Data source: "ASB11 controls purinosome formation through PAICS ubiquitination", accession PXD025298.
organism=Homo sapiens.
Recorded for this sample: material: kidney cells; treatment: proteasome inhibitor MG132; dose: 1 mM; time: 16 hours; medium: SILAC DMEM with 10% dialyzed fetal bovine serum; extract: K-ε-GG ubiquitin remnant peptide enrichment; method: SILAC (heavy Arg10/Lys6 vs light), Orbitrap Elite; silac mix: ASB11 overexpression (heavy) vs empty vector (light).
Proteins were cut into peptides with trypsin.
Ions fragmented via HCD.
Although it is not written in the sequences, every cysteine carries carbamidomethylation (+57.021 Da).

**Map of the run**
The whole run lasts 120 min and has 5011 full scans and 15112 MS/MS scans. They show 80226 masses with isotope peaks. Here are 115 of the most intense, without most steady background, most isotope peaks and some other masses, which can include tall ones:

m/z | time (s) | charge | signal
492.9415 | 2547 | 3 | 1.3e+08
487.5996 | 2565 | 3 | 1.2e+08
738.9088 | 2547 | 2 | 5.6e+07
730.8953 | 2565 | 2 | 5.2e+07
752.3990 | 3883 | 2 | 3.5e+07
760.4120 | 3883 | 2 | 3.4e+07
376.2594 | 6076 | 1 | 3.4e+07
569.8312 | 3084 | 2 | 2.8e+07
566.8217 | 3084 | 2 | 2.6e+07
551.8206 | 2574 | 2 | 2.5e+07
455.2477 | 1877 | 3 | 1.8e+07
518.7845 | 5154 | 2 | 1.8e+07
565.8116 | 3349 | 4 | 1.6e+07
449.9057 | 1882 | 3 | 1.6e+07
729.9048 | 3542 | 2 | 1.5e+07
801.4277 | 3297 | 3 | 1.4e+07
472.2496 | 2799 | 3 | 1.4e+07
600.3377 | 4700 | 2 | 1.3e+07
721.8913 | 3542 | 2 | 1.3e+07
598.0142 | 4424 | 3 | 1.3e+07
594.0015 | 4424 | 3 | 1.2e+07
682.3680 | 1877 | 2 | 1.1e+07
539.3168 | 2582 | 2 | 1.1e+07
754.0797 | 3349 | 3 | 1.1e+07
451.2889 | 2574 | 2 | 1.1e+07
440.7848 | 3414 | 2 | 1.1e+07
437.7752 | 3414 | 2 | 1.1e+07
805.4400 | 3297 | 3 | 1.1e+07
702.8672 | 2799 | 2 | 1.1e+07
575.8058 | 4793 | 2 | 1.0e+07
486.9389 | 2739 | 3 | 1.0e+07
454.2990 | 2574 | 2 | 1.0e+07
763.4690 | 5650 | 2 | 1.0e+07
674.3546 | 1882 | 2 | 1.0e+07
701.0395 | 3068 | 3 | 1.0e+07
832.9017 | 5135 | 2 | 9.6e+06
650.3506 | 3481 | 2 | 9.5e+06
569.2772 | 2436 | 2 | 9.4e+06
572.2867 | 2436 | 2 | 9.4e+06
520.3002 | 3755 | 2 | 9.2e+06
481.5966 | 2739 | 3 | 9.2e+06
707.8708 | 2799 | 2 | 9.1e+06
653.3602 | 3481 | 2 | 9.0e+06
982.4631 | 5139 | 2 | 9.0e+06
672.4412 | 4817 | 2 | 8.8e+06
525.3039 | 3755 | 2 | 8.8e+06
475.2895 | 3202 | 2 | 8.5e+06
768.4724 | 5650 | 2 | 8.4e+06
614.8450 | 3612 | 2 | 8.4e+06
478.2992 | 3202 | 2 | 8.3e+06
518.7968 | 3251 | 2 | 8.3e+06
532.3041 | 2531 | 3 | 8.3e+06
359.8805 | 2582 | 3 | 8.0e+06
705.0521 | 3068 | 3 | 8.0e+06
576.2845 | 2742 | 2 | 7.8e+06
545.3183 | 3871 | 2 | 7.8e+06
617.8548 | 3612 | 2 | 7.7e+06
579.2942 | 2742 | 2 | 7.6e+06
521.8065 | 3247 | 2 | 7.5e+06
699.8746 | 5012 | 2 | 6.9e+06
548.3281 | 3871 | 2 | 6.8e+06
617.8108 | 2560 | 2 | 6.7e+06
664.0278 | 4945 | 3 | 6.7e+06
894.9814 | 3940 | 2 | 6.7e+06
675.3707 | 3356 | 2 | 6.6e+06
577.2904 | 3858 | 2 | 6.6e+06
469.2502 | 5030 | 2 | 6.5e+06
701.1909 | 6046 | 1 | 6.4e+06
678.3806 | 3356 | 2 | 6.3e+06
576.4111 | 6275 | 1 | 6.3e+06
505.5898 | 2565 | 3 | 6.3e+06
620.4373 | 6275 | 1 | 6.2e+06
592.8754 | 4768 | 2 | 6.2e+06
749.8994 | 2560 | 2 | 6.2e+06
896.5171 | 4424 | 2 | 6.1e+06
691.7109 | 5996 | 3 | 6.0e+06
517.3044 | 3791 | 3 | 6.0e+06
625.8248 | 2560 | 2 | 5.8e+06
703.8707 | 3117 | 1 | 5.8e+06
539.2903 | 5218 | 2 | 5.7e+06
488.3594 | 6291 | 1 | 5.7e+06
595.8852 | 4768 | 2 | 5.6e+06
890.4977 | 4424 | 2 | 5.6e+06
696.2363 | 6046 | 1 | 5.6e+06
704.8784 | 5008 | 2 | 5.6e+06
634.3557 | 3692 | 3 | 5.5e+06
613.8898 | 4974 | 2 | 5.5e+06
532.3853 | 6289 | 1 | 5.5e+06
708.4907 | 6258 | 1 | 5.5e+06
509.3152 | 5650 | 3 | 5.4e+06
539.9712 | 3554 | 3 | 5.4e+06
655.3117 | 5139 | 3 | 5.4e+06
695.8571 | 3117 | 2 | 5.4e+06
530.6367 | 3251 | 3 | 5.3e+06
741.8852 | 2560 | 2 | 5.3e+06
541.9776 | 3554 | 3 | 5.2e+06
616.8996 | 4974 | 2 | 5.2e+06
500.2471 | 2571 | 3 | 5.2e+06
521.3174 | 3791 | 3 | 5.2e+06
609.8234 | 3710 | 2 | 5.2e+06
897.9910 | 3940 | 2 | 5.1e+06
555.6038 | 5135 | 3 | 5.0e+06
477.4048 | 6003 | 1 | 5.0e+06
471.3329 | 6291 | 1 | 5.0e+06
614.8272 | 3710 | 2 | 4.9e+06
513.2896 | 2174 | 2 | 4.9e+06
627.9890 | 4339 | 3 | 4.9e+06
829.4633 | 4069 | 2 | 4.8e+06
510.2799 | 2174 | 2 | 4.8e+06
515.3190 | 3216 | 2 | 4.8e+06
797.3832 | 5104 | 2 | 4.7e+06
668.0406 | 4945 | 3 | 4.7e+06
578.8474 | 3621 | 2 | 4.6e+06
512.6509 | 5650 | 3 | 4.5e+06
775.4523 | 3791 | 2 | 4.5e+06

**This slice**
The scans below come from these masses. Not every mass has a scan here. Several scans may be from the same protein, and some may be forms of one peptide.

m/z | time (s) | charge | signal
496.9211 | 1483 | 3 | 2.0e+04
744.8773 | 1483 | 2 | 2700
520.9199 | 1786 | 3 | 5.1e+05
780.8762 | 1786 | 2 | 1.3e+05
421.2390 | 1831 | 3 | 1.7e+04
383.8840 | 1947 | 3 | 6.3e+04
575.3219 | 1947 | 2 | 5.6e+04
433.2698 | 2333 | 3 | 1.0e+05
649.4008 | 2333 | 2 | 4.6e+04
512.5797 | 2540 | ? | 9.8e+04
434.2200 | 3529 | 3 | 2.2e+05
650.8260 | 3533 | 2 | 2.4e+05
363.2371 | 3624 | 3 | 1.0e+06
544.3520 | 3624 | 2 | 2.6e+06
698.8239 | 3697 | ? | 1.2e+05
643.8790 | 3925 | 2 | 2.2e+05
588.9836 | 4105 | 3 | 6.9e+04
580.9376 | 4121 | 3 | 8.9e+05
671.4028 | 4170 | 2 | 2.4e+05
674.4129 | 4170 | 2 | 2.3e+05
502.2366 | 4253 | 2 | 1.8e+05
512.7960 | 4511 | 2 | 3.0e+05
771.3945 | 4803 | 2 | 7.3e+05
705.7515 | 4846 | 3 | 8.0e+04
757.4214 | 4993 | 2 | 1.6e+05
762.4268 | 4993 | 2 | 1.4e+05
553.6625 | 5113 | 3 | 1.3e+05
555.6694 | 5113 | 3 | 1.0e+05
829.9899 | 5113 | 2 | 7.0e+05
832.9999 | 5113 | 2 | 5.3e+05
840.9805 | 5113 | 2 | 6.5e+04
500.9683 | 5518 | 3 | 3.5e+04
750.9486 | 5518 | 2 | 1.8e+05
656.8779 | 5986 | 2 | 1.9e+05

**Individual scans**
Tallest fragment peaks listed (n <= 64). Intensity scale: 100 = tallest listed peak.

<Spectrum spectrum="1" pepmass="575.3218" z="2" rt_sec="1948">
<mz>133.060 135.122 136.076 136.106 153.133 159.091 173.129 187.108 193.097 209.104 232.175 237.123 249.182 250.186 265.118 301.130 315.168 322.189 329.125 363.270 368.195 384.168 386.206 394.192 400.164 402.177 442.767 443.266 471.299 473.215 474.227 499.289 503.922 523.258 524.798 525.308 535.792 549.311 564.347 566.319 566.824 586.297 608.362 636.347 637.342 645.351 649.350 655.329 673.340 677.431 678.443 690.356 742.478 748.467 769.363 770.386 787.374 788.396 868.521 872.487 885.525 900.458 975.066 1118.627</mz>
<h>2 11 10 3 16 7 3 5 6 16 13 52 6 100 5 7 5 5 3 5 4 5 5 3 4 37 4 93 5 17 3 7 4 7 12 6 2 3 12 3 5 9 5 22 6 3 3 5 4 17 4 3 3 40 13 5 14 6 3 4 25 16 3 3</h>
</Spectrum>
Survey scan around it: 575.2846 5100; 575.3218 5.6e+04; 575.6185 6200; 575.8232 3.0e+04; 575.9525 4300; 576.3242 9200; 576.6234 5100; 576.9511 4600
Best hit: TYHALSNLPK(+6.02)
Conf.: 0.99
Assigned peaks: {"y(1)-H2O+": 135.122, "Y immonium": 136.076, "y(1)-NH3+": 136.106, "y(1)+": 153.133, "internal-HA": 209.104, "y(2)-H2O+": 232.175, "a(2)+": 237.123, "y(2)+": 250.186, "b(2)+": 265.118, "internal-YH": 301.130, "internal-LSN": 315.168, "internal-HAL": 322.189, "y(3)+": 363.270, "b(3)-H2O+": 384.168, "internal-ALSN": 386.206, "b(7)++": 394.192, "b(3)+": 402.177, "y(8)++": 443.266, "b(4)+": 473.215, "y(9)++": 524.798, "y(9)++ M+1": 525.308, "y(5)+": 564.347, "parent-H2O++": 566.319, "b(5)+": 586.297, "y(6)+": 677.431, "y(6)+ M+1": 678.443, "y(7)+": 748.467, "b(7)-H2O+": 769.363, "b(7)+": 787.374, "y(8)+": 885.525, "b(8)+": 900.458}

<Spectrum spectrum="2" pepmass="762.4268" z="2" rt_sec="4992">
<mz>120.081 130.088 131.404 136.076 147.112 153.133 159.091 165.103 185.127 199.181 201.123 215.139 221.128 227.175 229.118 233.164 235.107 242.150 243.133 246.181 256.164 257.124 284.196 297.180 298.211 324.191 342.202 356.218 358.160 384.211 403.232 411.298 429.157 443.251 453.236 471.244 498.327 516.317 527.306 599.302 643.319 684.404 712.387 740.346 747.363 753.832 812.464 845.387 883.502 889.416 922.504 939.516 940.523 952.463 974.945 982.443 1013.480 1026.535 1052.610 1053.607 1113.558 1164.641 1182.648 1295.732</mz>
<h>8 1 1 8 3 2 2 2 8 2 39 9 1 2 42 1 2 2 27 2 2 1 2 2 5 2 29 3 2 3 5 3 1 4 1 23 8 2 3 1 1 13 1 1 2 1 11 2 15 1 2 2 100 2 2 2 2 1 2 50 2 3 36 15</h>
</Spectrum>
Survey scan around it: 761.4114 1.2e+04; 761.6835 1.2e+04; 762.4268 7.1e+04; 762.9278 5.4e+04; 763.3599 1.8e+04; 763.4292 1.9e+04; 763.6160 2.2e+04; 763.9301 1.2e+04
Best hit: DILEIGAQWSILR(+10.01)
Conf.: 0.99
Assigned peaks: {"W immonium": 159.091, "y(1)+": 185.127, "internal-IL-CO": 199.181, "a(2)+": 201.123, "internal-LE-CO": 215.139, "internal-IL": 227.175, "b(2)+": 229.118, "internal-IGA": 242.150, "internal-LE": 243.133, "internal-GAQ": 257.124, "y(2)+": 298.211, "b(3)-H2O+": 324.191, "b(3)+": 342.202, "internal-ILE": 356.218, "y(3)+": 411.298, "a(4)+": 443.251, "b(4)-H2O+": 453.236, "b(4)+": 471.244, "y(4)+": 498.327, "y(9)++": 527.306, "y(5)+": 684.404, "b(7)+": 712.387, "y(6)+": 812.464, "y(7)+": 883.502, "y(8)-H2O+": 922.504, "y(8)+": 940.523, "y(9)+": 1053.607, "b(10)+": 1113.558, "y(10)-H2O+": 1164.641, "y(10)+": 1182.648, "y(11)+": 1295.732}

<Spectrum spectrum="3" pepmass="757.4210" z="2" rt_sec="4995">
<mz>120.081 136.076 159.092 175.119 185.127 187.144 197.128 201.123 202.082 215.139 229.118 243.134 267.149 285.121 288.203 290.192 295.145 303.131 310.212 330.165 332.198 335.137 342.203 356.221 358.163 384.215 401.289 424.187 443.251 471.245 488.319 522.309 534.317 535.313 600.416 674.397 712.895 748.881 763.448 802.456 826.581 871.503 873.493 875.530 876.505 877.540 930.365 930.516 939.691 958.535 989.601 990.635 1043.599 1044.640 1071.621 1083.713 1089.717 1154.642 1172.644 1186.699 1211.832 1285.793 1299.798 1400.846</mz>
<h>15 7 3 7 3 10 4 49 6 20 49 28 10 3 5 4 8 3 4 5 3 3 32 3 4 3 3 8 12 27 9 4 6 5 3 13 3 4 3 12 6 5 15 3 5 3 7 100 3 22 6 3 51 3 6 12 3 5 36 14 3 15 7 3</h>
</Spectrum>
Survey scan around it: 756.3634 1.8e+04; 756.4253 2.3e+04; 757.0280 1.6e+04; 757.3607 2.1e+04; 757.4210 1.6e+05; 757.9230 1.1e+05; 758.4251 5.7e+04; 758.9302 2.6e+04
Compared with scan 2, this peptide measures about 10.01 Da lighter. Recurring here: scan 2's b(2)+, b(3)+ and b(4)+. Moved by the same mass: scan 2's y(1)+ to 175.119, y(2)+ to 288.203, y(3)+ to 401.289, y(4)+ to 488.319, y(5)+ to 674.397.
Best hit: DILEIGAQWSILR
Conf.: 0.99
Assigned peaks: {"W immonium": 159.092, "y(1)+": 175.119, "a(2)+": 201.123, "internal-LE-CO": 215.139, "b(2)+": 229.118, "internal-LE": 243.134, "y(2)+": 288.203, "b(3)+": 342.203, "internal-ILE": 356.221, "y(3)+": 401.289, "a(4)+": 443.251, "b(4)+": 471.245, "y(4)+": 488.319, "y(9)++": 522.309, "y(5)+": 674.397, "y(6)+": 802.456, "y(7)+": 873.493, "y(8)+": 930.516, "y(9)+": 1043.599, "y(10)-H2O+": 1154.642, "y(10)+": 1172.644}

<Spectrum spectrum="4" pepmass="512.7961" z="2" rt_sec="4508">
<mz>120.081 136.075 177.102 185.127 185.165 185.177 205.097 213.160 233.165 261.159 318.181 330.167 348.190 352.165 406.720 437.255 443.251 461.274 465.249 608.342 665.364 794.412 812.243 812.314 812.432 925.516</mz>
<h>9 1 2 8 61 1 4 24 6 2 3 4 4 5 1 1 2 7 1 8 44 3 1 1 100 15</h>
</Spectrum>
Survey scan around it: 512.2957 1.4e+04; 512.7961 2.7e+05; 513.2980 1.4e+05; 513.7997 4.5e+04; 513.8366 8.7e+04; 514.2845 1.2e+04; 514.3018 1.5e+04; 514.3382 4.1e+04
Best hit: VLFGFLYR(+10.01)
Conf.: 0.99
Assigned peaks: {"F immonium": 120.081, "Y immonium": 136.075, "internal-FG-CO": 177.102, "y(1)+": 185.127, "a(2)+": 185.165, "internal-FG": 205.097, "b(2)+": 213.160, "internal-LF-CO": 233.165, "internal-LF": 261.159, "internal-LFG": 318.181, "y(2)+": 348.190, "internal-FGF": 352.165, "y(6)++": 406.720, "y(3)+": 461.274, "internal-LFGF": 465.249, "y(4)+": 608.342, "y(5)+": 665.364, "y(6)+": 812.432, "y(7)+": 925.516}

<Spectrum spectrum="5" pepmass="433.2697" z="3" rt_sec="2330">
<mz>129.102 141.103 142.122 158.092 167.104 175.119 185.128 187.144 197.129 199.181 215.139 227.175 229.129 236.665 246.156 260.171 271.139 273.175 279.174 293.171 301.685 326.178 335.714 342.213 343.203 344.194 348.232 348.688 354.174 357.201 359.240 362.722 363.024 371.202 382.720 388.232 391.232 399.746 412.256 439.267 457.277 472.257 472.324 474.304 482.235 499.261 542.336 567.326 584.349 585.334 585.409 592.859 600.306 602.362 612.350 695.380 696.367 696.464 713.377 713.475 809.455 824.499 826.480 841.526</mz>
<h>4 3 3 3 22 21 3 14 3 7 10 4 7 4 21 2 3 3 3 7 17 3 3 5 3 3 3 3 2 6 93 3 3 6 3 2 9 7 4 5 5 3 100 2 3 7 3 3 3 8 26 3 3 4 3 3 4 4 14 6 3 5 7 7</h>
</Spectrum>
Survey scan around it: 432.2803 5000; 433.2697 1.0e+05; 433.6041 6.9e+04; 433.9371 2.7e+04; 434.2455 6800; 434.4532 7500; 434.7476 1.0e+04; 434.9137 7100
Best hit: LTK(+114.04)QQLILAR
Conf.: 0.99
Assigned peaks: {"y(1)-NH3+": 158.092, "y(1)+": 175.119, "internal-LA": 185.128, "a(2)+": 187.144, "b(2)-H2O+": 197.129, "internal-LI-CO": 199.181, "b(2)+": 215.139, "internal-LI": 227.175, "y(2)-NH3+": 229.129, "y(4)++": 236.665, "y(2)+": 246.156, "b(4)++": 293.171, "internal-TK(+114.04)-H2O": 326.178, "y(3)-NH3+": 342.213, "internal-K(+114.04)Q-CO": 343.203, "internal-TK(+114.04)": 344.194, "b(5)-NH3++": 348.688, "b(5)++": 357.201, "y(3)+": 359.240, "internal-K(+114.04)Q": 371.202, "b(3)-H2O+": 439.267, "b(3)+": 457.277, "internal-TK(+114.04)Q": 472.257, "y(4)+": 472.324, "internal-K(+114.04)QQ": 499.261, "y(8)++": 542.336, "b(4)-H2O+": 567.326, "y(9)-NH3++": 584.349, "b(4)+": 585.334, "y(5)+": 585.409, "y(9)++": 592.859, "internal-TK(+114.04)QQ": 600.306, "internal-K(+114.04)QQL": 612.350, "b(5)-H2O+": 695.380, "b(5)-NH3+": 696.367, "b(6)-NH3+": 809.455, "y(7)-NH3+": 824.499, "b(6)+": 826.480, "y(7)+": 841.526}

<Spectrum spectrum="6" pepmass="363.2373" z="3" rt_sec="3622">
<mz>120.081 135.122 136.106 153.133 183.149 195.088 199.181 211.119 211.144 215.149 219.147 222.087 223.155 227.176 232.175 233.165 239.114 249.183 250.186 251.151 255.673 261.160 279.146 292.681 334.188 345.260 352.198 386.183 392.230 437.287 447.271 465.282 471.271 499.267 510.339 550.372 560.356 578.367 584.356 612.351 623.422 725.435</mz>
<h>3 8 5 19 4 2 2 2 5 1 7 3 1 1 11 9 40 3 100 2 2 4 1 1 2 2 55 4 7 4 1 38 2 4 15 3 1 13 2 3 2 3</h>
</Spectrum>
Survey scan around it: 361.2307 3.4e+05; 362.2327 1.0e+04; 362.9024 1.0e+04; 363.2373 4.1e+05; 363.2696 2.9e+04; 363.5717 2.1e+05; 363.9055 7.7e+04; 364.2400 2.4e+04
Best hit: THILLFLPK(+6.02)
Conf.: 0.99
Assigned peaks: {"F immonium": 120.081, "y(1)-H2O+": 135.122, "y(1)-NH3+": 136.106, "y(1)+": 153.133, "internal-LP-CO": 183.149, "internal-IL-CO": 199.181, "a(2)+": 211.119, "internal-LP": 211.144, "internal-HI-CO": 223.155, "internal-IL": 227.176, "y(2)-H2O+": 232.175, "internal-LF-CO": 233.165, "b(2)+": 239.114, "y(2)+": 250.186, "internal-HI": 251.151, "y(4)++": 255.673, "internal-LF": 261.160, "b(3)-H2O+": 334.188, "y(3)-H2O+": 345.260, "b(3)+": 352.198, "a(4)+": 437.287, "b(4)-H2O+": 447.271, "b(4)+": 465.282, "y(4)+": 510.339, "a(5)+": 550.372, "b(5)-H2O+": 560.356, "b(5)+": 578.367, "y(5)+": 623.422, "b(6)+": 725.435}

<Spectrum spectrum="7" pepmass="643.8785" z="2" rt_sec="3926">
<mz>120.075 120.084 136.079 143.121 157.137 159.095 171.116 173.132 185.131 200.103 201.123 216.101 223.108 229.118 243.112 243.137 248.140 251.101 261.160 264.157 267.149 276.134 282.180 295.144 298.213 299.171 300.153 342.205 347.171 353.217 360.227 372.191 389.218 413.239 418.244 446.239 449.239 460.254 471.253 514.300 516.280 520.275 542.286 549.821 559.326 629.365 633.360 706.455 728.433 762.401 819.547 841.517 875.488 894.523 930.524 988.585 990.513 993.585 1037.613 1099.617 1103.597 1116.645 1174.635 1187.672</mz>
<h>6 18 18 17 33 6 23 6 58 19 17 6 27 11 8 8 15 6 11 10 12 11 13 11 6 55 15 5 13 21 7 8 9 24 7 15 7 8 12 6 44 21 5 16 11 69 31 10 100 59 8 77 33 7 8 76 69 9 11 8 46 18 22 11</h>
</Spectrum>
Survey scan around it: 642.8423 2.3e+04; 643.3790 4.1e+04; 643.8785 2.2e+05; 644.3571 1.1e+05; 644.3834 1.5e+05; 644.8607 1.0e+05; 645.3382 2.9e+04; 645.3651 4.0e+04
Best hit: VAQFLVIYAPR(+10.01)
Conf.: 0.99
Assigned peaks: {"internal-AQ": 200.103, "internal-QF-CO": 248.140, "internal-FL": 261.160, "internal-QF": 276.134, "y(2)+": 282.180, "b(3)+": 299.171, "internal-AQF": 347.171, "y(3)+": 353.217, "internal-FLV": 360.227, "internal-QFL": 389.218, "a(4)+": 418.244, "b(4)+": 446.239, "internal-AQFL": 460.254, "y(4)+": 516.280, "b(5)+": 559.326, "y(5)+": 629.365, "y(6)+": 728.433, "y(7)+": 841.517, "y(8)+": 988.585, "y(9)-NH3+": 1099.617, "y(9)+": 1116.645, "y(10)+": 1187.672}

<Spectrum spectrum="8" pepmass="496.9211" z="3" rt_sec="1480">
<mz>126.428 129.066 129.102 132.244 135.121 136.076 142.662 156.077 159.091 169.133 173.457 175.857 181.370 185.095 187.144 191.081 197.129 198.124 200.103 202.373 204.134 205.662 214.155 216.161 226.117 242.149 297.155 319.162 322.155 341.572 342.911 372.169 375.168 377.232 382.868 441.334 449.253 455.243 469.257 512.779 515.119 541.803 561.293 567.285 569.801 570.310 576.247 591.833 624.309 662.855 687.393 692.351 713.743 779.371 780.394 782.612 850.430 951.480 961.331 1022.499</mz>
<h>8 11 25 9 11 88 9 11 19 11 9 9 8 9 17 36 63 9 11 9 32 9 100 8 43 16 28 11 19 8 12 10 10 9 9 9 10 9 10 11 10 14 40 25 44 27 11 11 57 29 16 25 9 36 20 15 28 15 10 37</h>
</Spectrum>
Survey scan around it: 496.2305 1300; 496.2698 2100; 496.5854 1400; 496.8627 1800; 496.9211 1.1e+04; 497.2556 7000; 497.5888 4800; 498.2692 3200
Best hit: QIPQATASMK(+114.04)DGK
Conf.: 0.99
Assigned peaks: {"y(1)-H2O+": 129.102, "y(2)+": 204.134, "a(2)+": 214.155, "b(2)+": 242.149, "internal-PQA": 297.155, "y(3)+": 319.162, "b(4)-H2O+": 449.253, "y(4)+": 561.293, "y(10)-NH3++": 567.285, "internal-SMK(+114.04)D": 576.247, "y(11)++": 624.309, "y(5)+": 692.351, "y(6)+": 779.371, "b(8)-NH3+": 780.394, "y(7)+": 850.430, "y(8)+": 951.480, "y(9)+": 1022.499}

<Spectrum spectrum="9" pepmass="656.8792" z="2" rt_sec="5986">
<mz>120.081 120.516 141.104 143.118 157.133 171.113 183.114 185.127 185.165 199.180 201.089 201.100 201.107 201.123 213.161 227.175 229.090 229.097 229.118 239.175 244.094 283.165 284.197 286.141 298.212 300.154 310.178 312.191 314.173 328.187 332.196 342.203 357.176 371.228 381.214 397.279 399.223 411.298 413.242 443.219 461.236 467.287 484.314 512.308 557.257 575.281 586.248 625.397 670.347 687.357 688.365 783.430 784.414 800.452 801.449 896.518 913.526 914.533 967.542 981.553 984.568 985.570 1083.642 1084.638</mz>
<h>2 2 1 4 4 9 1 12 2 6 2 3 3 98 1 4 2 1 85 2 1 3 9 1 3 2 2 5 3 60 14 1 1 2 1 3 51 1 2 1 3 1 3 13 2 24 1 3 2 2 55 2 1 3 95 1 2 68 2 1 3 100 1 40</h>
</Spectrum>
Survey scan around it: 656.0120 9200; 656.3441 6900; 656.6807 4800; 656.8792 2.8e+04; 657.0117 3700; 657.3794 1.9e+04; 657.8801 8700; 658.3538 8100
Best hit: DIVAIILNEFR(+10.01)
Conf.: 0.99
Assigned peaks: {"F immonium": 120.081, "internal-VA-CO": 143.118, "internal-VA": 171.113, "y(1)+": 185.127, "internal-IV-CO": 185.165, "internal-II-CO": 199.180, "a(2)+": 201.123, "internal-IV": 213.161, "internal-II": 227.175, "b(2)+": 229.118, "internal-NE": 244.094, "internal-IVA": 284.197, "internal-AII": 298.212, "b(3)-H2O+": 310.178, "b(3)+": 328.187, "y(2)+": 332.196, "internal-LNE": 357.176, "a(4)+": 371.228, "b(4)-H2O+": 381.214, "internal-IVAI": 397.279, "b(4)+": 399.223, "internal-AIIL": 411.298, "y(3)+": 461.236, "a(5)+": 484.314, "b(5)+": 512.308, "y(4)+": 575.281, "b(6)+": 625.397, "y(5)+": 688.365, "y(6)+": 801.449, "y(7)-H2O+": 896.518, "y(7)+": 914.533, "b(9)+": 981.553, "y(8)+": 985.570, "y(9)+": 1084.638}

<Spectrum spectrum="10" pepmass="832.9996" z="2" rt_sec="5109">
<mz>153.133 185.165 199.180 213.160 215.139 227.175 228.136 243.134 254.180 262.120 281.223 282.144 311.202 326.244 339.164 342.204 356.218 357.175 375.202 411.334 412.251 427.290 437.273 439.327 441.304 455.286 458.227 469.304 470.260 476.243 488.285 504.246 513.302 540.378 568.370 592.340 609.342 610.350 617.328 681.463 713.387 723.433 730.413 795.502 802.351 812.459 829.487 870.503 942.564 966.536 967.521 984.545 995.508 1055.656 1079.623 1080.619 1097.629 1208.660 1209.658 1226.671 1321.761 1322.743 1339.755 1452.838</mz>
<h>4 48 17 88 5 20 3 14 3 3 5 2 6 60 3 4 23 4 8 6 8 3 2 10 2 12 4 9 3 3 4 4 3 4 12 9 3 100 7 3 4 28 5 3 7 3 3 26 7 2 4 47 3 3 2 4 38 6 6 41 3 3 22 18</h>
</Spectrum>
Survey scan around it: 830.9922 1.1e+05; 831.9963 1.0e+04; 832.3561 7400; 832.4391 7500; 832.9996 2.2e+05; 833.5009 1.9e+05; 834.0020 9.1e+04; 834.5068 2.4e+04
Best hit: LVLLELNFLPTTGTK(+6.02)
Conf.: 0.99
Assigned peaks: {"y(1)+": 153.133, "a(2)+": 185.165, "internal-LL-CO": 199.180, "b(2)+": 213.160, "internal-LE-CO": 215.139, "internal-LL": 227.175, "internal-LN": 228.136, "internal-LE": 243.134, "y(2)+": 254.180, "internal-NF": 262.120, "y(3)+": 311.202, "b(3)+": 326.244, "internal-ELN-H2O": 339.164, "internal-LLE": 356.218, "internal-ELN": 357.175, "internal-LNF": 375.202, "a(4)+": 411.334, "y(4)+": 412.251, "b(4)+": 439.327, "internal-VLLE": 455.286, "internal-PTTGT": 458.227, "internal-LLEL": 469.304, "internal-LELN": 470.260, "internal-LNFL": 488.285, "internal-ELNF": 504.246, "y(5)+": 513.302, "a(5)+": 540.378, "b(5)+": 568.370, "y(6)-H2O+": 592.340, "y(6)+": 610.350, "y(7)+": 723.433, "b(7)+": 795.502, "y(8)+": 870.503, "b(8)+": 942.564, "y(9)-H2O+": 966.536, "y(9)-NH3+": 967.521, "y(9)+": 984.545, "b(9)+": 1055.656, "y(10)-H2O+": 1079.623, "y(10)+": 1097.629, "y(11)-H2O+": 1208.660, "y(11)-H2O+ M+1": 1209.658, "y(11)+": 1226.671, "y(12)+": 1339.755, "y(13)+": 1452.838}

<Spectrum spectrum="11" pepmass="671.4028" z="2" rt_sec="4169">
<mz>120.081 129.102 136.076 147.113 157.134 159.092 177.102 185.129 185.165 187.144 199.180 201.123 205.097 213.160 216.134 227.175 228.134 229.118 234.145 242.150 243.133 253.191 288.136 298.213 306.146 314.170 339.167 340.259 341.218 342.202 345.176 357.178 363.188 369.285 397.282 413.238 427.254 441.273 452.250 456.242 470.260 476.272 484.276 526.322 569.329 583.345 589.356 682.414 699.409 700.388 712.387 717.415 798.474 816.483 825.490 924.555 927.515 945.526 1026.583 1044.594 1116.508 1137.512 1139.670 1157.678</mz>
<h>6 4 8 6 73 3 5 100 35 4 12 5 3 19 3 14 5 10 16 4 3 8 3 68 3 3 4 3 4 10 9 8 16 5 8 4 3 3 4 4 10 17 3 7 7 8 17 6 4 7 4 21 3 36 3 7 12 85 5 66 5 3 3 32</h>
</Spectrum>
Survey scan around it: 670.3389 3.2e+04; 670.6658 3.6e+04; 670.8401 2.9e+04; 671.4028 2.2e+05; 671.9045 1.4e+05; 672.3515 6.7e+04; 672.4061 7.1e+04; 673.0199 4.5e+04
Best hit: ALLVEVQLLESK
Conf.: 0.99
Assigned peaks: {"y(1)-H2O+": 129.102, "y(1)+": 147.113, "a(2)+": 157.134, "b(2)+": 185.129, "internal-LV-CO": 185.165, "internal-LL-CO": 199.180, "internal-VE-CO": 201.123, "internal-LV": 213.160, "y(2)-H2O+": 216.134, "internal-LL": 227.175, "internal-VQ": 228.134, "internal-VE": 229.118, "y(2)+": 234.145, "internal-QL": 242.150, "internal-LE": 243.133, "b(3)+": 298.213, "internal-EVQ-H2O": 339.167, "internal-VQL": 341.218, "internal-LVE": 342.202, "y(3)-H2O+": 345.176, "internal-EVQ": 357.178, "y(3)+": 363.188, "a(4)+": 369.285, "b(4)+": 397.282, "internal-LVEV": 441.273, "internal-VEVQ": 456.242, "internal-EVQL": 470.260, "y(4)+": 476.272, "internal-QLLE": 484.276, "b(5)+": 526.322, "y(5)+": 589.356, "y(6)-H2O+": 699.409, "y(6)-NH3+": 700.388, "y(6)+": 717.415, "y(7)-H2O+": 798.474, "y(7)+": 816.483, "y(8)-H2O+": 927.515, "y(8)+": 945.526, "y(9)-H2O+": 1026.583, "y(9)+": 1044.594, "y(10)-H2O+": 1139.670, "y(10)+": 1157.678}

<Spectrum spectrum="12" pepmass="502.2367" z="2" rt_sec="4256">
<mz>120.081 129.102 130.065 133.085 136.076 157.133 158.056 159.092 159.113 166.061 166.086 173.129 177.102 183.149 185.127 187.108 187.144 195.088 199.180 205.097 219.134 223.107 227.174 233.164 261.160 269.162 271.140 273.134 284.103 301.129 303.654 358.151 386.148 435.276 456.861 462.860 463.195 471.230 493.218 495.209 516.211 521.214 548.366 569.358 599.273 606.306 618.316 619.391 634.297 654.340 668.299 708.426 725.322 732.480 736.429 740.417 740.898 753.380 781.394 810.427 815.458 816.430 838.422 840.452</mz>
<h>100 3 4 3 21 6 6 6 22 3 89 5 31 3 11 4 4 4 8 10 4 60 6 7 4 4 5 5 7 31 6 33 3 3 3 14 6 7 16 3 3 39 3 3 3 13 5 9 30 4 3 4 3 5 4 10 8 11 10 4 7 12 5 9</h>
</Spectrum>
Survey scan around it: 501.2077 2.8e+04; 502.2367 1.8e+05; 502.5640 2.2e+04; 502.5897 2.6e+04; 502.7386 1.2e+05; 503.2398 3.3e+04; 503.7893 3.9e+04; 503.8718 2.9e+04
Best hit: YHGYIFGF
Conf.: 0.99
Assigned peaks: {"F immonium": 120.081, "Y immonium": 136.076, "y(1)+": 166.086, "internal-HG": 195.088, "y(2)-H2O+": 205.097, "y(2)+": 223.107, "internal-IF-CO": 233.164, "internal-IF": 261.160, "a(2)+": 273.134, "b(2)+": 301.129, "b(3)+": 358.151, "internal-HGYI": 471.230, "a(4)+": 493.218, "b(4)+": 521.214, "a(5)+": 606.306, "b(5)+": 634.297}

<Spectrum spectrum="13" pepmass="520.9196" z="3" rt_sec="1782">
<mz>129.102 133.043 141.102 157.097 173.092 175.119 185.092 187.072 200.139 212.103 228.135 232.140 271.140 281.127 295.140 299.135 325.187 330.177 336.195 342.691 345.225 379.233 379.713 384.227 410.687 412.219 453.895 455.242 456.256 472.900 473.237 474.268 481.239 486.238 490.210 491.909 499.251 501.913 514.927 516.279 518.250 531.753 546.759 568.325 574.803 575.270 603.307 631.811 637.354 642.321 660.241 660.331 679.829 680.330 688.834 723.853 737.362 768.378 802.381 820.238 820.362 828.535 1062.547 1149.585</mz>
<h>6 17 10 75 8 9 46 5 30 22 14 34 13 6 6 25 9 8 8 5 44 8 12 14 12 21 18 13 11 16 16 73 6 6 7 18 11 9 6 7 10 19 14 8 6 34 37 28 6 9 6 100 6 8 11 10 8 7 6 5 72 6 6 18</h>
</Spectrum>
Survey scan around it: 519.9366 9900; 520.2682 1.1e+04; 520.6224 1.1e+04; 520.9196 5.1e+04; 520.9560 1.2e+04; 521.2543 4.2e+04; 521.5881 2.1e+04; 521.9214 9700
Best hit: SPNLSK(+114.04)CGEELGR
Conf.: 0.99
Assigned peaks: {"C(cam) immonium": 133.043, "a(2)+": 157.097, "y(1)+": 175.119, "b(2)+": 185.092, "internal-GE": 187.072, "internal-NL-CO": 200.139, "internal-PN": 212.103, "internal-NL": 228.135, "y(2)+": 232.140, "a(3)+": 271.140, "b(3)-H2O+": 281.127, "b(3)+": 299.135, "internal-PNL": 325.187, "internal-SK(+114.04)": 330.177, "y(3)+": 345.225, "a(4)+": 384.227, "y(7)++": 410.687, "b(4)+": 412.219, "y(4)-H2O+": 456.256, "y(4)+": 474.268, "b(5)-H2O+": 481.239, "internal-SK(+114.04)C": 490.210, "y(12)+++": 491.909, "b(5)+": 499.251, "y(8)++": 531.753, "y(9)++": 575.270, "y(5)+": 603.307, "y(10)++": 631.811, "y(6)-H2O+": 642.321, "y(6)+": 660.331, "y(11)-H2O++": 679.829, "y(11)-H2O++ M+1": 680.330, "y(11)++": 688.834, "y(12)++": 737.362, "y(7)+": 820.362}

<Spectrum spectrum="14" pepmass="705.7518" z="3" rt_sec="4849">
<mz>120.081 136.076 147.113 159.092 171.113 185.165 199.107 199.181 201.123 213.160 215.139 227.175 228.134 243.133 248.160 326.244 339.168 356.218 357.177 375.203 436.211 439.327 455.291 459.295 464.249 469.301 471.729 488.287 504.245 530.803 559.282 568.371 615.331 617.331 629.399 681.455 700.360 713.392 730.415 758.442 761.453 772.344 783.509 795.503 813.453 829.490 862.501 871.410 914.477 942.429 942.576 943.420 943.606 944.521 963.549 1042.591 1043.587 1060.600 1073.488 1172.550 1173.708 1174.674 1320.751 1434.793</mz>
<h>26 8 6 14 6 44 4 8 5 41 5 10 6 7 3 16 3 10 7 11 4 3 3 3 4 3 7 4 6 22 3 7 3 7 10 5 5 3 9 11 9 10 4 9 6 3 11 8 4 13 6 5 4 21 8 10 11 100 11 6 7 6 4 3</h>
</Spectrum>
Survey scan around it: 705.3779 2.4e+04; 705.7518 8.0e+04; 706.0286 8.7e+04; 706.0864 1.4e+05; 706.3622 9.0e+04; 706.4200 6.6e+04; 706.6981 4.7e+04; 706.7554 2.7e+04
Relative to scan 10, this peptide measures about 450.25 Da heavier. Recurring here: that scan's b(2)+, b(3)+, b(4)+, b(5)+, b(7)+ and b(8)+. Shifted by that mass: scan 10's y(3)+ to 761.453 (y(6)+ here), y(4)+ to 862.501 (y(7)+ here), y(5)+ to 963.549 (y(8)+ here), y(6)+ to 1060.600 (y(9)+ here), y(8)+ to 1320.751 (y(11)+ here).
Best hit: LVLLELNFLPTTGTK(+114.04)LTK
Conf.: 0.98
Assigned peaks: {"F immonium": 120.081, "y(1)+": 147.113, "internal-PT-CO": 171.113, "a(2)+": 185.165, "internal-PT": 199.107, "internal-LL-CO": 199.181, "b(2)+": 213.160, "internal-LT": 215.139, "internal-LL": 227.175, "internal-LN": 228.134, "internal-LE": 243.133, "y(2)+": 248.160, "b(3)+": 326.244, "internal-ELN-H2O": 339.168, "internal-LLE": 356.218, "internal-ELN": 357.177, "internal-LNF": 375.203, "b(4)+": 439.327, "internal-VLLE": 455.291, "internal-LLEL": 469.301, "internal-LNFL": 488.287, "internal-ELNF": 504.245, "y(9)++": 530.803, "b(5)+": 568.371, "b(6)+": 681.455, "internal-PTTGTK(+114.04)": 700.360, "y(6)+": 761.453, "b(7)+": 795.503, "y(7)+": 862.501, "b(8)+": 942.576, "y(8)+": 963.549, "y(9)-H2O+": 1042.591, "y(9)-H2O+ M+1": 1043.587, "y(9)+": 1060.600, "y(11)+": 1320.751, "y(12)+": 1434.793}

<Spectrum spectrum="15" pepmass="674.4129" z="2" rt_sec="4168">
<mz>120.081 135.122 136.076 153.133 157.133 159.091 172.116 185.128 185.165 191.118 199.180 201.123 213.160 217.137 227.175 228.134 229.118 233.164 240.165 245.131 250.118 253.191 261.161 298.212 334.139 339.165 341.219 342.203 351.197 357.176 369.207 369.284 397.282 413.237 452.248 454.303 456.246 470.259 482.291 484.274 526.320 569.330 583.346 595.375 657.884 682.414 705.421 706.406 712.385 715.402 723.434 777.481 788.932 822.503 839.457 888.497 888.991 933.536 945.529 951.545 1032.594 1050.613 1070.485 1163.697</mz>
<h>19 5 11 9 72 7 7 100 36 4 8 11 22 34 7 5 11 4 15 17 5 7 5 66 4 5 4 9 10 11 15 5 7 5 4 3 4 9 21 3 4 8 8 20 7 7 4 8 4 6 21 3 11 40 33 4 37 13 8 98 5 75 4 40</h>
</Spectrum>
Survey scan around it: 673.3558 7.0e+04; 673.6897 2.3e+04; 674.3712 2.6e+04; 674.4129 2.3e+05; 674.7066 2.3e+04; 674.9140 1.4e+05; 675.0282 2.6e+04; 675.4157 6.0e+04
Compared with scan 11, this peptide measures about 6.02 Da heavier. Shared peaks include scan 11's b(2)+, b(3)+, b(4)+ and b(5)+. Moved by the same mass: scan 11's y(1)+ to 153.133, y(2)+ to 240.165, y(3)+ to 369.207, y(4)+ to 482.291, y(5)+ to 595.375.
Best hit: ALLVEVQLLESK(+6.02)
Conf.: 0.99
Assigned peaks: {"y(1)-H2O+": 135.122, "y(1)+": 153.133, "a(2)+": 157.133, "b(2)+": 185.128, "internal-LV-CO": 185.165, "internal-LL-CO": 199.180, "internal-VE-CO": 201.123, "internal-LV": 213.160, "internal-LL": 227.175, "internal-VQ": 228.134, "internal-VE": 229.118, "y(2)+": 240.165, "b(3)+": 298.212, "internal-EVQ-H2O": 339.165, "internal-VQL": 341.219, "internal-LVE": 342.203, "y(3)-H2O+": 351.197, "internal-EVQ": 357.176, "y(3)+": 369.207, "a(4)+": 369.284, "b(4)+": 397.282, "internal-VQLL": 454.303, "internal-VEVQ": 456.246, "internal-EVQL": 470.259, "y(4)+": 482.291, "internal-QLLE": 484.274, "b(5)+": 526.320, "y(5)+": 595.375, "y(6)-H2O+": 705.421, "y(6)-NH3+": 706.406, "y(6)+": 723.434, "y(7)+": 822.503, "y(8)-H2O+": 933.536, "y(8)+": 951.545, "y(9)-H2O+": 1032.594, "y(9)+": 1050.613, "y(10)+": 1163.697}

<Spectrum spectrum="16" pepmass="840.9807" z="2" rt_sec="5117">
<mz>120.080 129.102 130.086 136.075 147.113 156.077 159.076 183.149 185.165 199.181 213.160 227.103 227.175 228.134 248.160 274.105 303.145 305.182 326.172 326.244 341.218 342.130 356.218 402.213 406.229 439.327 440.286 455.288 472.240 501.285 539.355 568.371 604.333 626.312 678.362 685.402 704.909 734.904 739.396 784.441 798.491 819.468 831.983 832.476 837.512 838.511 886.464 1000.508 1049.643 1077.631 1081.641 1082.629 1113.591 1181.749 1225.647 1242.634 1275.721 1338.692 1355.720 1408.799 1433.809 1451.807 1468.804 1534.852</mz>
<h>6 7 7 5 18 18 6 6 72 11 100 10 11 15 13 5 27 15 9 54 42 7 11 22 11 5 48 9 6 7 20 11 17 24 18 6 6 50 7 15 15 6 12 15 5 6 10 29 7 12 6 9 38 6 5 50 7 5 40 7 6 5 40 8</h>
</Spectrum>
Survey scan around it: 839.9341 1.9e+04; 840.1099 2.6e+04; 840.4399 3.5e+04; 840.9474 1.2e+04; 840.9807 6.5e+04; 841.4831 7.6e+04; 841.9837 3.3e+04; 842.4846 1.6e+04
Best hit: unassigned

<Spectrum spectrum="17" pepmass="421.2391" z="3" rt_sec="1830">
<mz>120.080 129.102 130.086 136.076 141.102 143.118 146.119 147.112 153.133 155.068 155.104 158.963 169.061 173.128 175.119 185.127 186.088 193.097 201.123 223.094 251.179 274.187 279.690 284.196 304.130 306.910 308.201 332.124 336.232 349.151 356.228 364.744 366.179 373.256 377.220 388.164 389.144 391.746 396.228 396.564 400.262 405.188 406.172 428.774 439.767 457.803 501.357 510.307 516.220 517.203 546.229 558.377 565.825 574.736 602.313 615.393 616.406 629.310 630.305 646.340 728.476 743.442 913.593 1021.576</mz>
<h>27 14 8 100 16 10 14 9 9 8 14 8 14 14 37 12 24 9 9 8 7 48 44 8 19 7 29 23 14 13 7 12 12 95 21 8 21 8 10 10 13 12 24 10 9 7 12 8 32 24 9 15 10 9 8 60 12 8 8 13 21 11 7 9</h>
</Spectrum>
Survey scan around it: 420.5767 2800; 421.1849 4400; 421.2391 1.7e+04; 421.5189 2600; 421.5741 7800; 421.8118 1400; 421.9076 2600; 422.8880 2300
Best hit: QGYGQIK(+114.04)VVR
Conf.: 0.99
Assigned peaks: {"Y immonium": 136.076, "b(2)-NH3+": 169.061, "y(1)+": 175.119, "b(2)+": 186.088, "y(2)+": 274.187, "y(4)++": 308.201, "b(3)-NH3+": 332.124, "b(3)+": 349.151, "y(3)-NH3+": 356.228, "y(5)++": 364.744, "y(3)+": 373.256, "b(4)-H2O+": 388.164, "b(4)-NH3+": 389.144, "b(4)+": 406.172, "y(6)++": 428.774, "b(5)-H2O+": 516.220, "b(5)-NH3+": 517.203, "y(4)+": 615.393, "y(4)+ M+1": 616.406, "b(6)-H2O+": 629.310, "y(5)+": 728.476}

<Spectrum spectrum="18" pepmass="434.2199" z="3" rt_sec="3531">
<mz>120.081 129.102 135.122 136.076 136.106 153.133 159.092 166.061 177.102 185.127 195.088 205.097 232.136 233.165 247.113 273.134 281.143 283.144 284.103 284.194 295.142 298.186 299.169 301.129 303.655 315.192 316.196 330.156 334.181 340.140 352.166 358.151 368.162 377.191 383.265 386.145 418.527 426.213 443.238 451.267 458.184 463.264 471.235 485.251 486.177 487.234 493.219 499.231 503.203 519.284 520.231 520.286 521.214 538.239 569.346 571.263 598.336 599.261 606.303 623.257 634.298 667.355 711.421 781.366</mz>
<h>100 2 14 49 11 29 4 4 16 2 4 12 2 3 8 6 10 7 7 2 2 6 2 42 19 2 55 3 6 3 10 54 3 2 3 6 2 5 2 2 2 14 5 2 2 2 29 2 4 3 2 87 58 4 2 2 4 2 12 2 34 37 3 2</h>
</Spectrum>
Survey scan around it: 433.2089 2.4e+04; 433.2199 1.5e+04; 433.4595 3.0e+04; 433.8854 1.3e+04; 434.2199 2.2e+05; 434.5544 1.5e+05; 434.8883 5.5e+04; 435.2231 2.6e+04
Against scan 12, the neutral mass is about 297.18 Da heavier. Shared peaks include that scan's b(2)+, b(3)+, b(4)+ and b(5)+. Shifted by that mass: scan 12's y(1)+ to 463.264 (y(3)+ here), y(2)+ to 520.286 (y(4)+ here).
Best hit: YHGYIFGFYK(+6.02)
Conf.: 0.99
Assigned peaks: {"F immonium": 120.081, "y(1)-H2O+": 135.122, "Y immonium": 136.076, "y(1)-NH3+": 136.106, "y(1)+": 153.133, "internal-FG-CO": 177.102, "internal-HG": 195.088, "internal-FG": 205.097, "y(3)++": 232.136, "a(2)+": 273.134, "y(2)-H2O+": 298.186, "y(2)-NH3+": 299.169, "b(2)+": 301.129, "y(2)+": 316.196, "a(3)+": 330.156, "y(5)++": 334.181, "b(3)-H2O+": 340.140, "internal-FGF": 352.166, "b(3)+": 358.151, "internal-GFY": 368.162, "y(3)+": 463.264, "internal-HGYI": 471.235, "a(4)+": 493.219, "b(4)-H2O+": 503.203, "y(4)+": 520.286, "b(4)+": 521.214, "a(5)+": 606.303, "b(5)+": 634.298, "y(5)+": 667.355, "b(6)+": 781.366}

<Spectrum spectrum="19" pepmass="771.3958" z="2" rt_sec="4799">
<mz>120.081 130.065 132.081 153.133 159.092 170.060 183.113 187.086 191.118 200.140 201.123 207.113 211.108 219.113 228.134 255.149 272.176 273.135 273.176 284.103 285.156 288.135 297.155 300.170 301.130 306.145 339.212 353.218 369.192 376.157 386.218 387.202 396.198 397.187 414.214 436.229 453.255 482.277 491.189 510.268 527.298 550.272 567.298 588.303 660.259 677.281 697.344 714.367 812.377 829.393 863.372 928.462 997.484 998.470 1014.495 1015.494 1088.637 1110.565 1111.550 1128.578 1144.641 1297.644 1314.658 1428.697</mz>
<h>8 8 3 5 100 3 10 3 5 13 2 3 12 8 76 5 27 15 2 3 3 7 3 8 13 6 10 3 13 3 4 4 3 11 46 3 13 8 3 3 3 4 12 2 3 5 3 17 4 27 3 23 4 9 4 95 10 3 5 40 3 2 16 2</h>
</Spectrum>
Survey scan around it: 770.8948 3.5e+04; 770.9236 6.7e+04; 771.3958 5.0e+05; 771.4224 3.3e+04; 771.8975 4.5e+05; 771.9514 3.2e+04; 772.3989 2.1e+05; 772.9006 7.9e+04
Best hit: LNWLSVDFNNWK(+6.02)
Conf.: 0.99
Assigned peaks: {"F immonium": 120.081, "y(1)+": 153.133, "W immonium": 159.092, "internal-LS-H2O": 183.113, "a(2)+": 200.140, "internal-LS": 201.123, "b(2)-NH3+": 211.108, "b(2)+": 228.134, "internal-WL-CO": 272.176, "internal-NW-CO": 273.135, "internal-WL-CO M+1": 273.176, "internal-WL": 300.170, "internal-NW": 301.130, "y(2)+": 339.212, "internal-WLS-H2O": 369.192, "internal-FNN": 376.157, "a(3)+": 386.218, "internal-WLS": 387.202, "b(3)-NH3+": 397.187, "b(3)+": 414.214, "y(3)-NH3+": 436.229, "y(3)+": 453.255, "internal-DFNN": 491.189, "b(4)-NH3+": 510.268, "b(4)+": 527.298, "y(4)-NH3+": 550.272, "y(4)+": 567.298, "y(5)-NH3+": 697.344, "y(5)+": 714.367, "y(6)+": 829.393, "y(7)+": 928.462, "y(8)-H2O+": 997.484, "y(8)-NH3+": 998.470, "y(8)+": 1015.494, "y(9)-H2O+": 1110.565, "y(9)-NH3+": 1111.550, "y(9)+": 1128.578, "y(10)+": 1314.658, "y(11)+": 1428.697}

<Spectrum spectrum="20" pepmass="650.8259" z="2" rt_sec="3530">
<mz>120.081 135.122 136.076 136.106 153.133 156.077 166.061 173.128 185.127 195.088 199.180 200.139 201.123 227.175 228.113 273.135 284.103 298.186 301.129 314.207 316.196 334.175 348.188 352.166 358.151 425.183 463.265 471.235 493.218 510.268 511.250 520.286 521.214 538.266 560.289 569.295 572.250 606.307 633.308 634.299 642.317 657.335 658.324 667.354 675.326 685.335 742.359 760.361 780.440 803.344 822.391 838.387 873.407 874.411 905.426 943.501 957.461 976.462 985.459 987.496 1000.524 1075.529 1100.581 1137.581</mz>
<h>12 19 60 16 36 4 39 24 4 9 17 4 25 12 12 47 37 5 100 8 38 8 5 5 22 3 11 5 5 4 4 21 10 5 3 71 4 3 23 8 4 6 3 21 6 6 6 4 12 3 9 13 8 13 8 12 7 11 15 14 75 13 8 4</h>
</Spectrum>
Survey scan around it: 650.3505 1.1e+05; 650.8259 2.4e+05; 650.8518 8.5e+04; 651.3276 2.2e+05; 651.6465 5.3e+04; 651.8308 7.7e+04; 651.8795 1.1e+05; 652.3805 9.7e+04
The same neutral mass as scan 18, at another charge and at about the same time. Shared peaks include scan 18's b(3)+, b(4)+, b(5)+, y(1)+, y(2)+, y(3)+, y(4)+ and y(5)+.
Best hit: YHGYIFGFYK(+6.02)
Conf.: 0.99
Assigned peaks: {"F immonium": 120.081, "y(1)-H2O+": 135.122, "Y immonium": 136.076, "y(1)-NH3+": 136.106, "y(1)+": 153.133, "internal-HG": 195.088, "a(2)+": 273.135, "y(2)-H2O+": 298.186, "b(2)+": 301.129, "y(2)+": 316.196, "internal-GYI": 334.175, "internal-FGF": 352.166, "b(3)+": 358.151, "y(3)+": 463.265, "internal-HGYI": 471.235, "a(4)+": 493.218, "y(4)+": 520.286, "b(4)+": 521.214, "y(9)++": 569.295, "a(5)+": 606.307, "b(5)+": 634.299, "parent-NH3++": 642.317, "y(5)+": 667.354, "y(6)+": 780.440, "b(7)+": 838.387, "y(7)+": 943.501, "a(8)+": 957.461, "b(8)+": 985.459, "y(8)+": 1000.524, "y(9)+": 1137.581}

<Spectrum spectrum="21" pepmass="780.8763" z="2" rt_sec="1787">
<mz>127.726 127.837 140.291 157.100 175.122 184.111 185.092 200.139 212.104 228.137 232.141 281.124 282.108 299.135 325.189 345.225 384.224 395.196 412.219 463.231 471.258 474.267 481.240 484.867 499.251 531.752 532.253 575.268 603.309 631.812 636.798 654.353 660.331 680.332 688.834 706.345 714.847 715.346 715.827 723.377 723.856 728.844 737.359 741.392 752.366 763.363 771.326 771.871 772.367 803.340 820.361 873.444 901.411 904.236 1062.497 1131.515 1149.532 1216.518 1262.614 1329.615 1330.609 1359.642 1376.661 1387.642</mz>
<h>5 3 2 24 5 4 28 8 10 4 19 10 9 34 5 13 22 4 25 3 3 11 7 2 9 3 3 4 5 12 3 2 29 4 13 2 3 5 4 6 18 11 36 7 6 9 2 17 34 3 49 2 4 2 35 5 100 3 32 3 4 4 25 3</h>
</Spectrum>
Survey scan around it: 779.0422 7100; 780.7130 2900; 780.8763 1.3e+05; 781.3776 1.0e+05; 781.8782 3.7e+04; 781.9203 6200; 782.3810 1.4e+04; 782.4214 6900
Same neutral mass as scan 13, at another charge and at about the same time. Shared peaks include scan 13's y(5)+, y(6)+, y(7)+, y(8)++, y(9)++, y(10)++, y(11)++ and y(12)++.
Best hit: SPNLSK(+114.04)CGEELGR
Conf.: 0.99
Assigned peaks: {"internal-PN-CO": 184.111, "b(2)+": 185.092, "internal-NL-CO": 200.139, "internal-PN": 212.104, "internal-NL": 228.137, "y(2)+": 232.141, "b(3)-H2O+": 281.124, "b(3)-NH3+": 282.108, "b(3)+": 299.135, "internal-PNL": 325.189, "y(3)+": 345.225, "a(4)+": 384.224, "b(4)-NH3+": 395.196, "b(4)+": 412.219, "a(5)+": 471.258, "y(4)+": 474.267, "b(5)-H2O+": 481.240, "b(5)+": 499.251, "y(8)++": 531.752, "y(8)++ M+1": 532.253, "y(9)++": 575.268, "y(5)+": 603.309, "y(10)++": 631.812, "internal-PNLSK(+114.04)": 654.353, "y(6)+": 660.331, "y(11)++": 688.834, "b(6)-H2O+": 723.377, "y(12)-NH3++": 728.844, "y(12)++": 737.359, "b(6)+": 741.392, "parent-H2O++": 771.871, "parent-NH3++": 772.367, "y(7)-NH3+": 803.340, "y(7)+": 820.361, "b(7)+": 901.411, "y(8)+": 1062.497, "y(9)-H2O+": 1131.515, "y(9)+": 1149.532, "b(10)+": 1216.518, "y(10)+": 1262.614, "b(11)+": 1329.615, "b(11)+ M+1": 1330.609, "y(11)-NH3+": 1359.642, "y(11)+": 1376.661}

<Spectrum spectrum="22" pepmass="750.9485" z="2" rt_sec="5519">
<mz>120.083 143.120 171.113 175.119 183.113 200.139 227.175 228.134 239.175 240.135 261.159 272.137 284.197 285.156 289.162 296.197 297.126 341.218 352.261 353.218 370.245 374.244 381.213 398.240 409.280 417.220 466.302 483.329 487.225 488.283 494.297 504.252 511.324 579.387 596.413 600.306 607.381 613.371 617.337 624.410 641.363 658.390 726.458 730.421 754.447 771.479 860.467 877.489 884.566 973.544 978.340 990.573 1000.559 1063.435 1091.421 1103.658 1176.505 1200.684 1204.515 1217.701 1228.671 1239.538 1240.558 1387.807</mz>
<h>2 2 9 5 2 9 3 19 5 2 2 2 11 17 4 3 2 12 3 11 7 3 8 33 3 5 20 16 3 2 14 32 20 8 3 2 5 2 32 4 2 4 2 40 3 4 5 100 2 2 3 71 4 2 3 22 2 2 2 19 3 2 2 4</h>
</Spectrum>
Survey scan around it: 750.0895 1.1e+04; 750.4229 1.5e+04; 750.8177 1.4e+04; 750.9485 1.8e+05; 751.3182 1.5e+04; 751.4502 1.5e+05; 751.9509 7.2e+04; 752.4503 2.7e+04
Best hit: LGLNLLFLLSQNR
Conf.: 0.99
Assigned peaks: {"F immonium": 120.083, "a(2)+": 143.120, "b(2)+": 171.113, "y(1)+": 175.119, "internal-LN-CO": 200.139, "internal-LL": 227.175, "internal-LN": 228.134, "internal-LF": 261.159, "y(2)-NH3+": 272.137, "b(3)+": 284.197, "internal-GLN": 285.156, "y(2)+": 289.162, "internal-LNL": 341.218, "a(4)+": 370.245, "internal-LLF": 374.244, "b(4)-NH3+": 381.213, "b(4)+": 398.240, "y(3)+": 417.220, "a(5)+": 483.329, "y(4)-NH3+": 487.225, "internal-NLLF": 488.283, "b(5)-NH3+": 494.297, "y(4)+": 504.252, "b(5)+": 511.324, "a(6)+": 596.413, "y(5)-NH3+": 600.306, "b(6)-NH3+": 607.381, "y(5)+": 617.337, "b(6)+": 624.410, "y(6)+": 730.421, "b(7)-NH3+": 754.447, "b(7)+": 771.479, "y(7)-NH3+": 860.467, "y(7)+": 877.489, "b(8)+": 884.566, "y(8)-NH3+": 973.544, "y(8)+": 990.573, "y(9)+": 1103.658, "y(10)-NH3+": 1200.684, "y(10)+": 1217.701, "y(12)+": 1387.807}

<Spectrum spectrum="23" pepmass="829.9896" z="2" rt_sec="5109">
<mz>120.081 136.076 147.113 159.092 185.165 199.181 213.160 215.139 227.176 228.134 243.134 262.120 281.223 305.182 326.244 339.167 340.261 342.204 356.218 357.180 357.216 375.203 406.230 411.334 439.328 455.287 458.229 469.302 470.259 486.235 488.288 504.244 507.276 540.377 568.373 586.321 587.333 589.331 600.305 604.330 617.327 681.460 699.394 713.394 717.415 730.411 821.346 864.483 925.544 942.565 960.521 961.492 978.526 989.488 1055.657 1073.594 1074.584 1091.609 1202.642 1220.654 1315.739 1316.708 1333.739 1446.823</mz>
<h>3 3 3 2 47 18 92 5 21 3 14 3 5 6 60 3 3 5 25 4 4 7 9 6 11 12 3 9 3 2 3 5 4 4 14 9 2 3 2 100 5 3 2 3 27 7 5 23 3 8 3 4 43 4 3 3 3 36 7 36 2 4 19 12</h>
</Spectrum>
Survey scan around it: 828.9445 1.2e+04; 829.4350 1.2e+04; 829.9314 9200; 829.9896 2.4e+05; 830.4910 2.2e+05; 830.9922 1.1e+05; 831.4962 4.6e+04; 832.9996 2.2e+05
Compared with scan 10, the neutral mass is about 6.02 Da lighter. Shared peaks include scan 10's b(2)+, b(3)+, b(4)+, b(5)+, b(8)+ and b(9)+. Moved by the same mass: that scan's y(1)+ to 147.113, y(3)+ to 305.182, y(4)+ to 406.230, y(5)+ to 507.276, y(6)+ to 604.330.
Best hit: LVLLELNFLPTTGTK
Conf.: 0.99
Assigned peaks: {"F immonium": 120.081, "y(1)+": 147.113, "a(2)+": 185.165, "internal-LL-CO": 199.181, "b(2)+": 213.160, "internal-LE-CO": 215.139, "internal-LL": 227.176, "internal-LN": 228.134, "internal-LE": 243.134, "internal-NF": 262.120, "y(3)+": 305.182, "b(3)+": 326.244, "internal-ELN-H2O": 339.167, "internal-LLE": 356.218, "internal-ELN": 357.180, "internal-LLE M+1": 357.216, "internal-LNF": 375.203, "y(4)+": 406.230, "a(4)+": 411.334, "b(4)+": 439.328, "internal-VLLE": 455.287, "internal-PTTGT": 458.229, "internal-LLEL": 469.302, "internal-LELN": 470.259, "internal-LNFL": 488.288, "internal-ELNF": 504.244, "y(5)+": 507.276, "a(5)+": 540.377, "b(5)+": 568.373, "y(6)-H2O+": 586.321, "y(6)-H2O+ M+1": 587.333, "y(6)+": 604.330, "b(6)+": 681.460, "y(7)+": 717.415, "y(8)+": 864.483, "b(8)-NH3+": 925.544, "b(8)+": 942.565, "y(9)-H2O+": 960.521, "y(9)-NH3+": 961.492, "y(9)+": 978.526, "b(9)+": 1055.657, "y(10)-H2O+": 1073.594, "y(10)-NH3+": 1074.584, "y(10)+": 1091.609, "y(11)-H2O+": 1202.642, "y(11)+": 1220.654, "y(12)-NH3+": 1316.708, "y(12)+": 1333.739, "y(13)+": 1446.823}

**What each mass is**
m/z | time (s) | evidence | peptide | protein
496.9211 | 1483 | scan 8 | QIPQATASMK(+114.04)DGK | PHGDH
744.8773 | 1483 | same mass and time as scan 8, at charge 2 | QIPQATASMK(+114.04)DGK | PHGDH
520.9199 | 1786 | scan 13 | SPNLSK(+114.04)CGEELGR | PSMD8
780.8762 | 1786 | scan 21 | SPNLSK(+114.04)CGEELGR | PSMD8
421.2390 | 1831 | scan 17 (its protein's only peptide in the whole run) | QGYGQIK(+114.04)VVR | ITPRIP (rests on one peptide)
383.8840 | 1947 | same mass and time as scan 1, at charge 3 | TYHALSNLPK(+6.02) | PSMD11
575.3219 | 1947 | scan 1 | TYHALSNLPK(+6.02) | PSMD11
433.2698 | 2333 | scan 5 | LTK(+114.04)QQLILAR | PSMD8
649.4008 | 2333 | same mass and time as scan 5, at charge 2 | LTK(+114.04)QQLILAR | PSMD8
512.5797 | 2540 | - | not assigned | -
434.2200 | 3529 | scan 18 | YHGYIFGFYK(+6.02) | HEXB
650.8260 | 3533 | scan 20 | YHGYIFGFYK(+6.02) | HEXB
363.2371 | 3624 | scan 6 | THILLFLPK(+6.02) | P4HB
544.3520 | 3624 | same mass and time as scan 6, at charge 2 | THILLFLPK(+6.02) | P4HB
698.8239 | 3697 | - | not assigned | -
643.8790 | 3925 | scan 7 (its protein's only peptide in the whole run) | VAQFLVIYAPR(+10.01) | RAB3GAP2 (rests on one peptide)
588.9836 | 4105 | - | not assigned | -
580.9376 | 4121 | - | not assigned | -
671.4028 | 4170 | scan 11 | ALLVEVQLLESK | PSMD11
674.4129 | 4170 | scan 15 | ALLVEVQLLESK(+6.02) | PSMD11
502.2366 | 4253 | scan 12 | YHGYIFGF | HEXB
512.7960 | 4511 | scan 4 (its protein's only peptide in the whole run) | VLFGFLYR(+10.01) | NUDCD3 (rests on one peptide)
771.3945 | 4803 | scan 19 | LNWLSVDFNNWK(+6.02) | PTGES3
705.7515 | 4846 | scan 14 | LVLLELNFLPTTGTK(+114.04)LTK | PSMD8
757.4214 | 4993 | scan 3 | DILEIGAQWSILR | PSMD8
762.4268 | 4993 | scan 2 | DILEIGAQWSILR(+10.01) | PSMD8
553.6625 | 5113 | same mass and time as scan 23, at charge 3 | LVLLELNFLPTTGTK | PSMD8
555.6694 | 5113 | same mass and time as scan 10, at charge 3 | LVLLELNFLPTTGTK(+6.02) | PSMD8
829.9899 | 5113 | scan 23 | LVLLELNFLPTTGTK | PSMD8
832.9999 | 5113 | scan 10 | LVLLELNFLPTTGTK(+6.02) | PSMD8
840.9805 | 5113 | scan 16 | not assigned | -
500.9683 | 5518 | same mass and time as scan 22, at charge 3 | LGLNLLFLLSQNR | PSMD8
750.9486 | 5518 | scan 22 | LGLNLLFLLSQNR | PSMD8
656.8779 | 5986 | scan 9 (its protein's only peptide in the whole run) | DIVAIILNEFR(+10.01) | PRIM2 (rests on one peptide)

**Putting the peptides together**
- Scans 1, 11 and 15: 2 peptides of 26S proteasome non-ATPase regulatory subunit 11 (PSMD11, O00231). These scans cover residues 164-185 of its 422 residues.
- Scans 2, 3, 5, 10, 13, 14, 21, 22 and 23: 6 peptides of 26S proteasome non-ATPase regulatory subunit 8 (PSMD8, P48556). These scans cover residues 106-118, 121-158 and 192-204 of its 350 residues.
- Scans 12, 18 and 20: 2 peptides of Beta-hexosaminidase subunit beta (HEXB, P07686). These scans cover residues 101-110 of its 556 residues.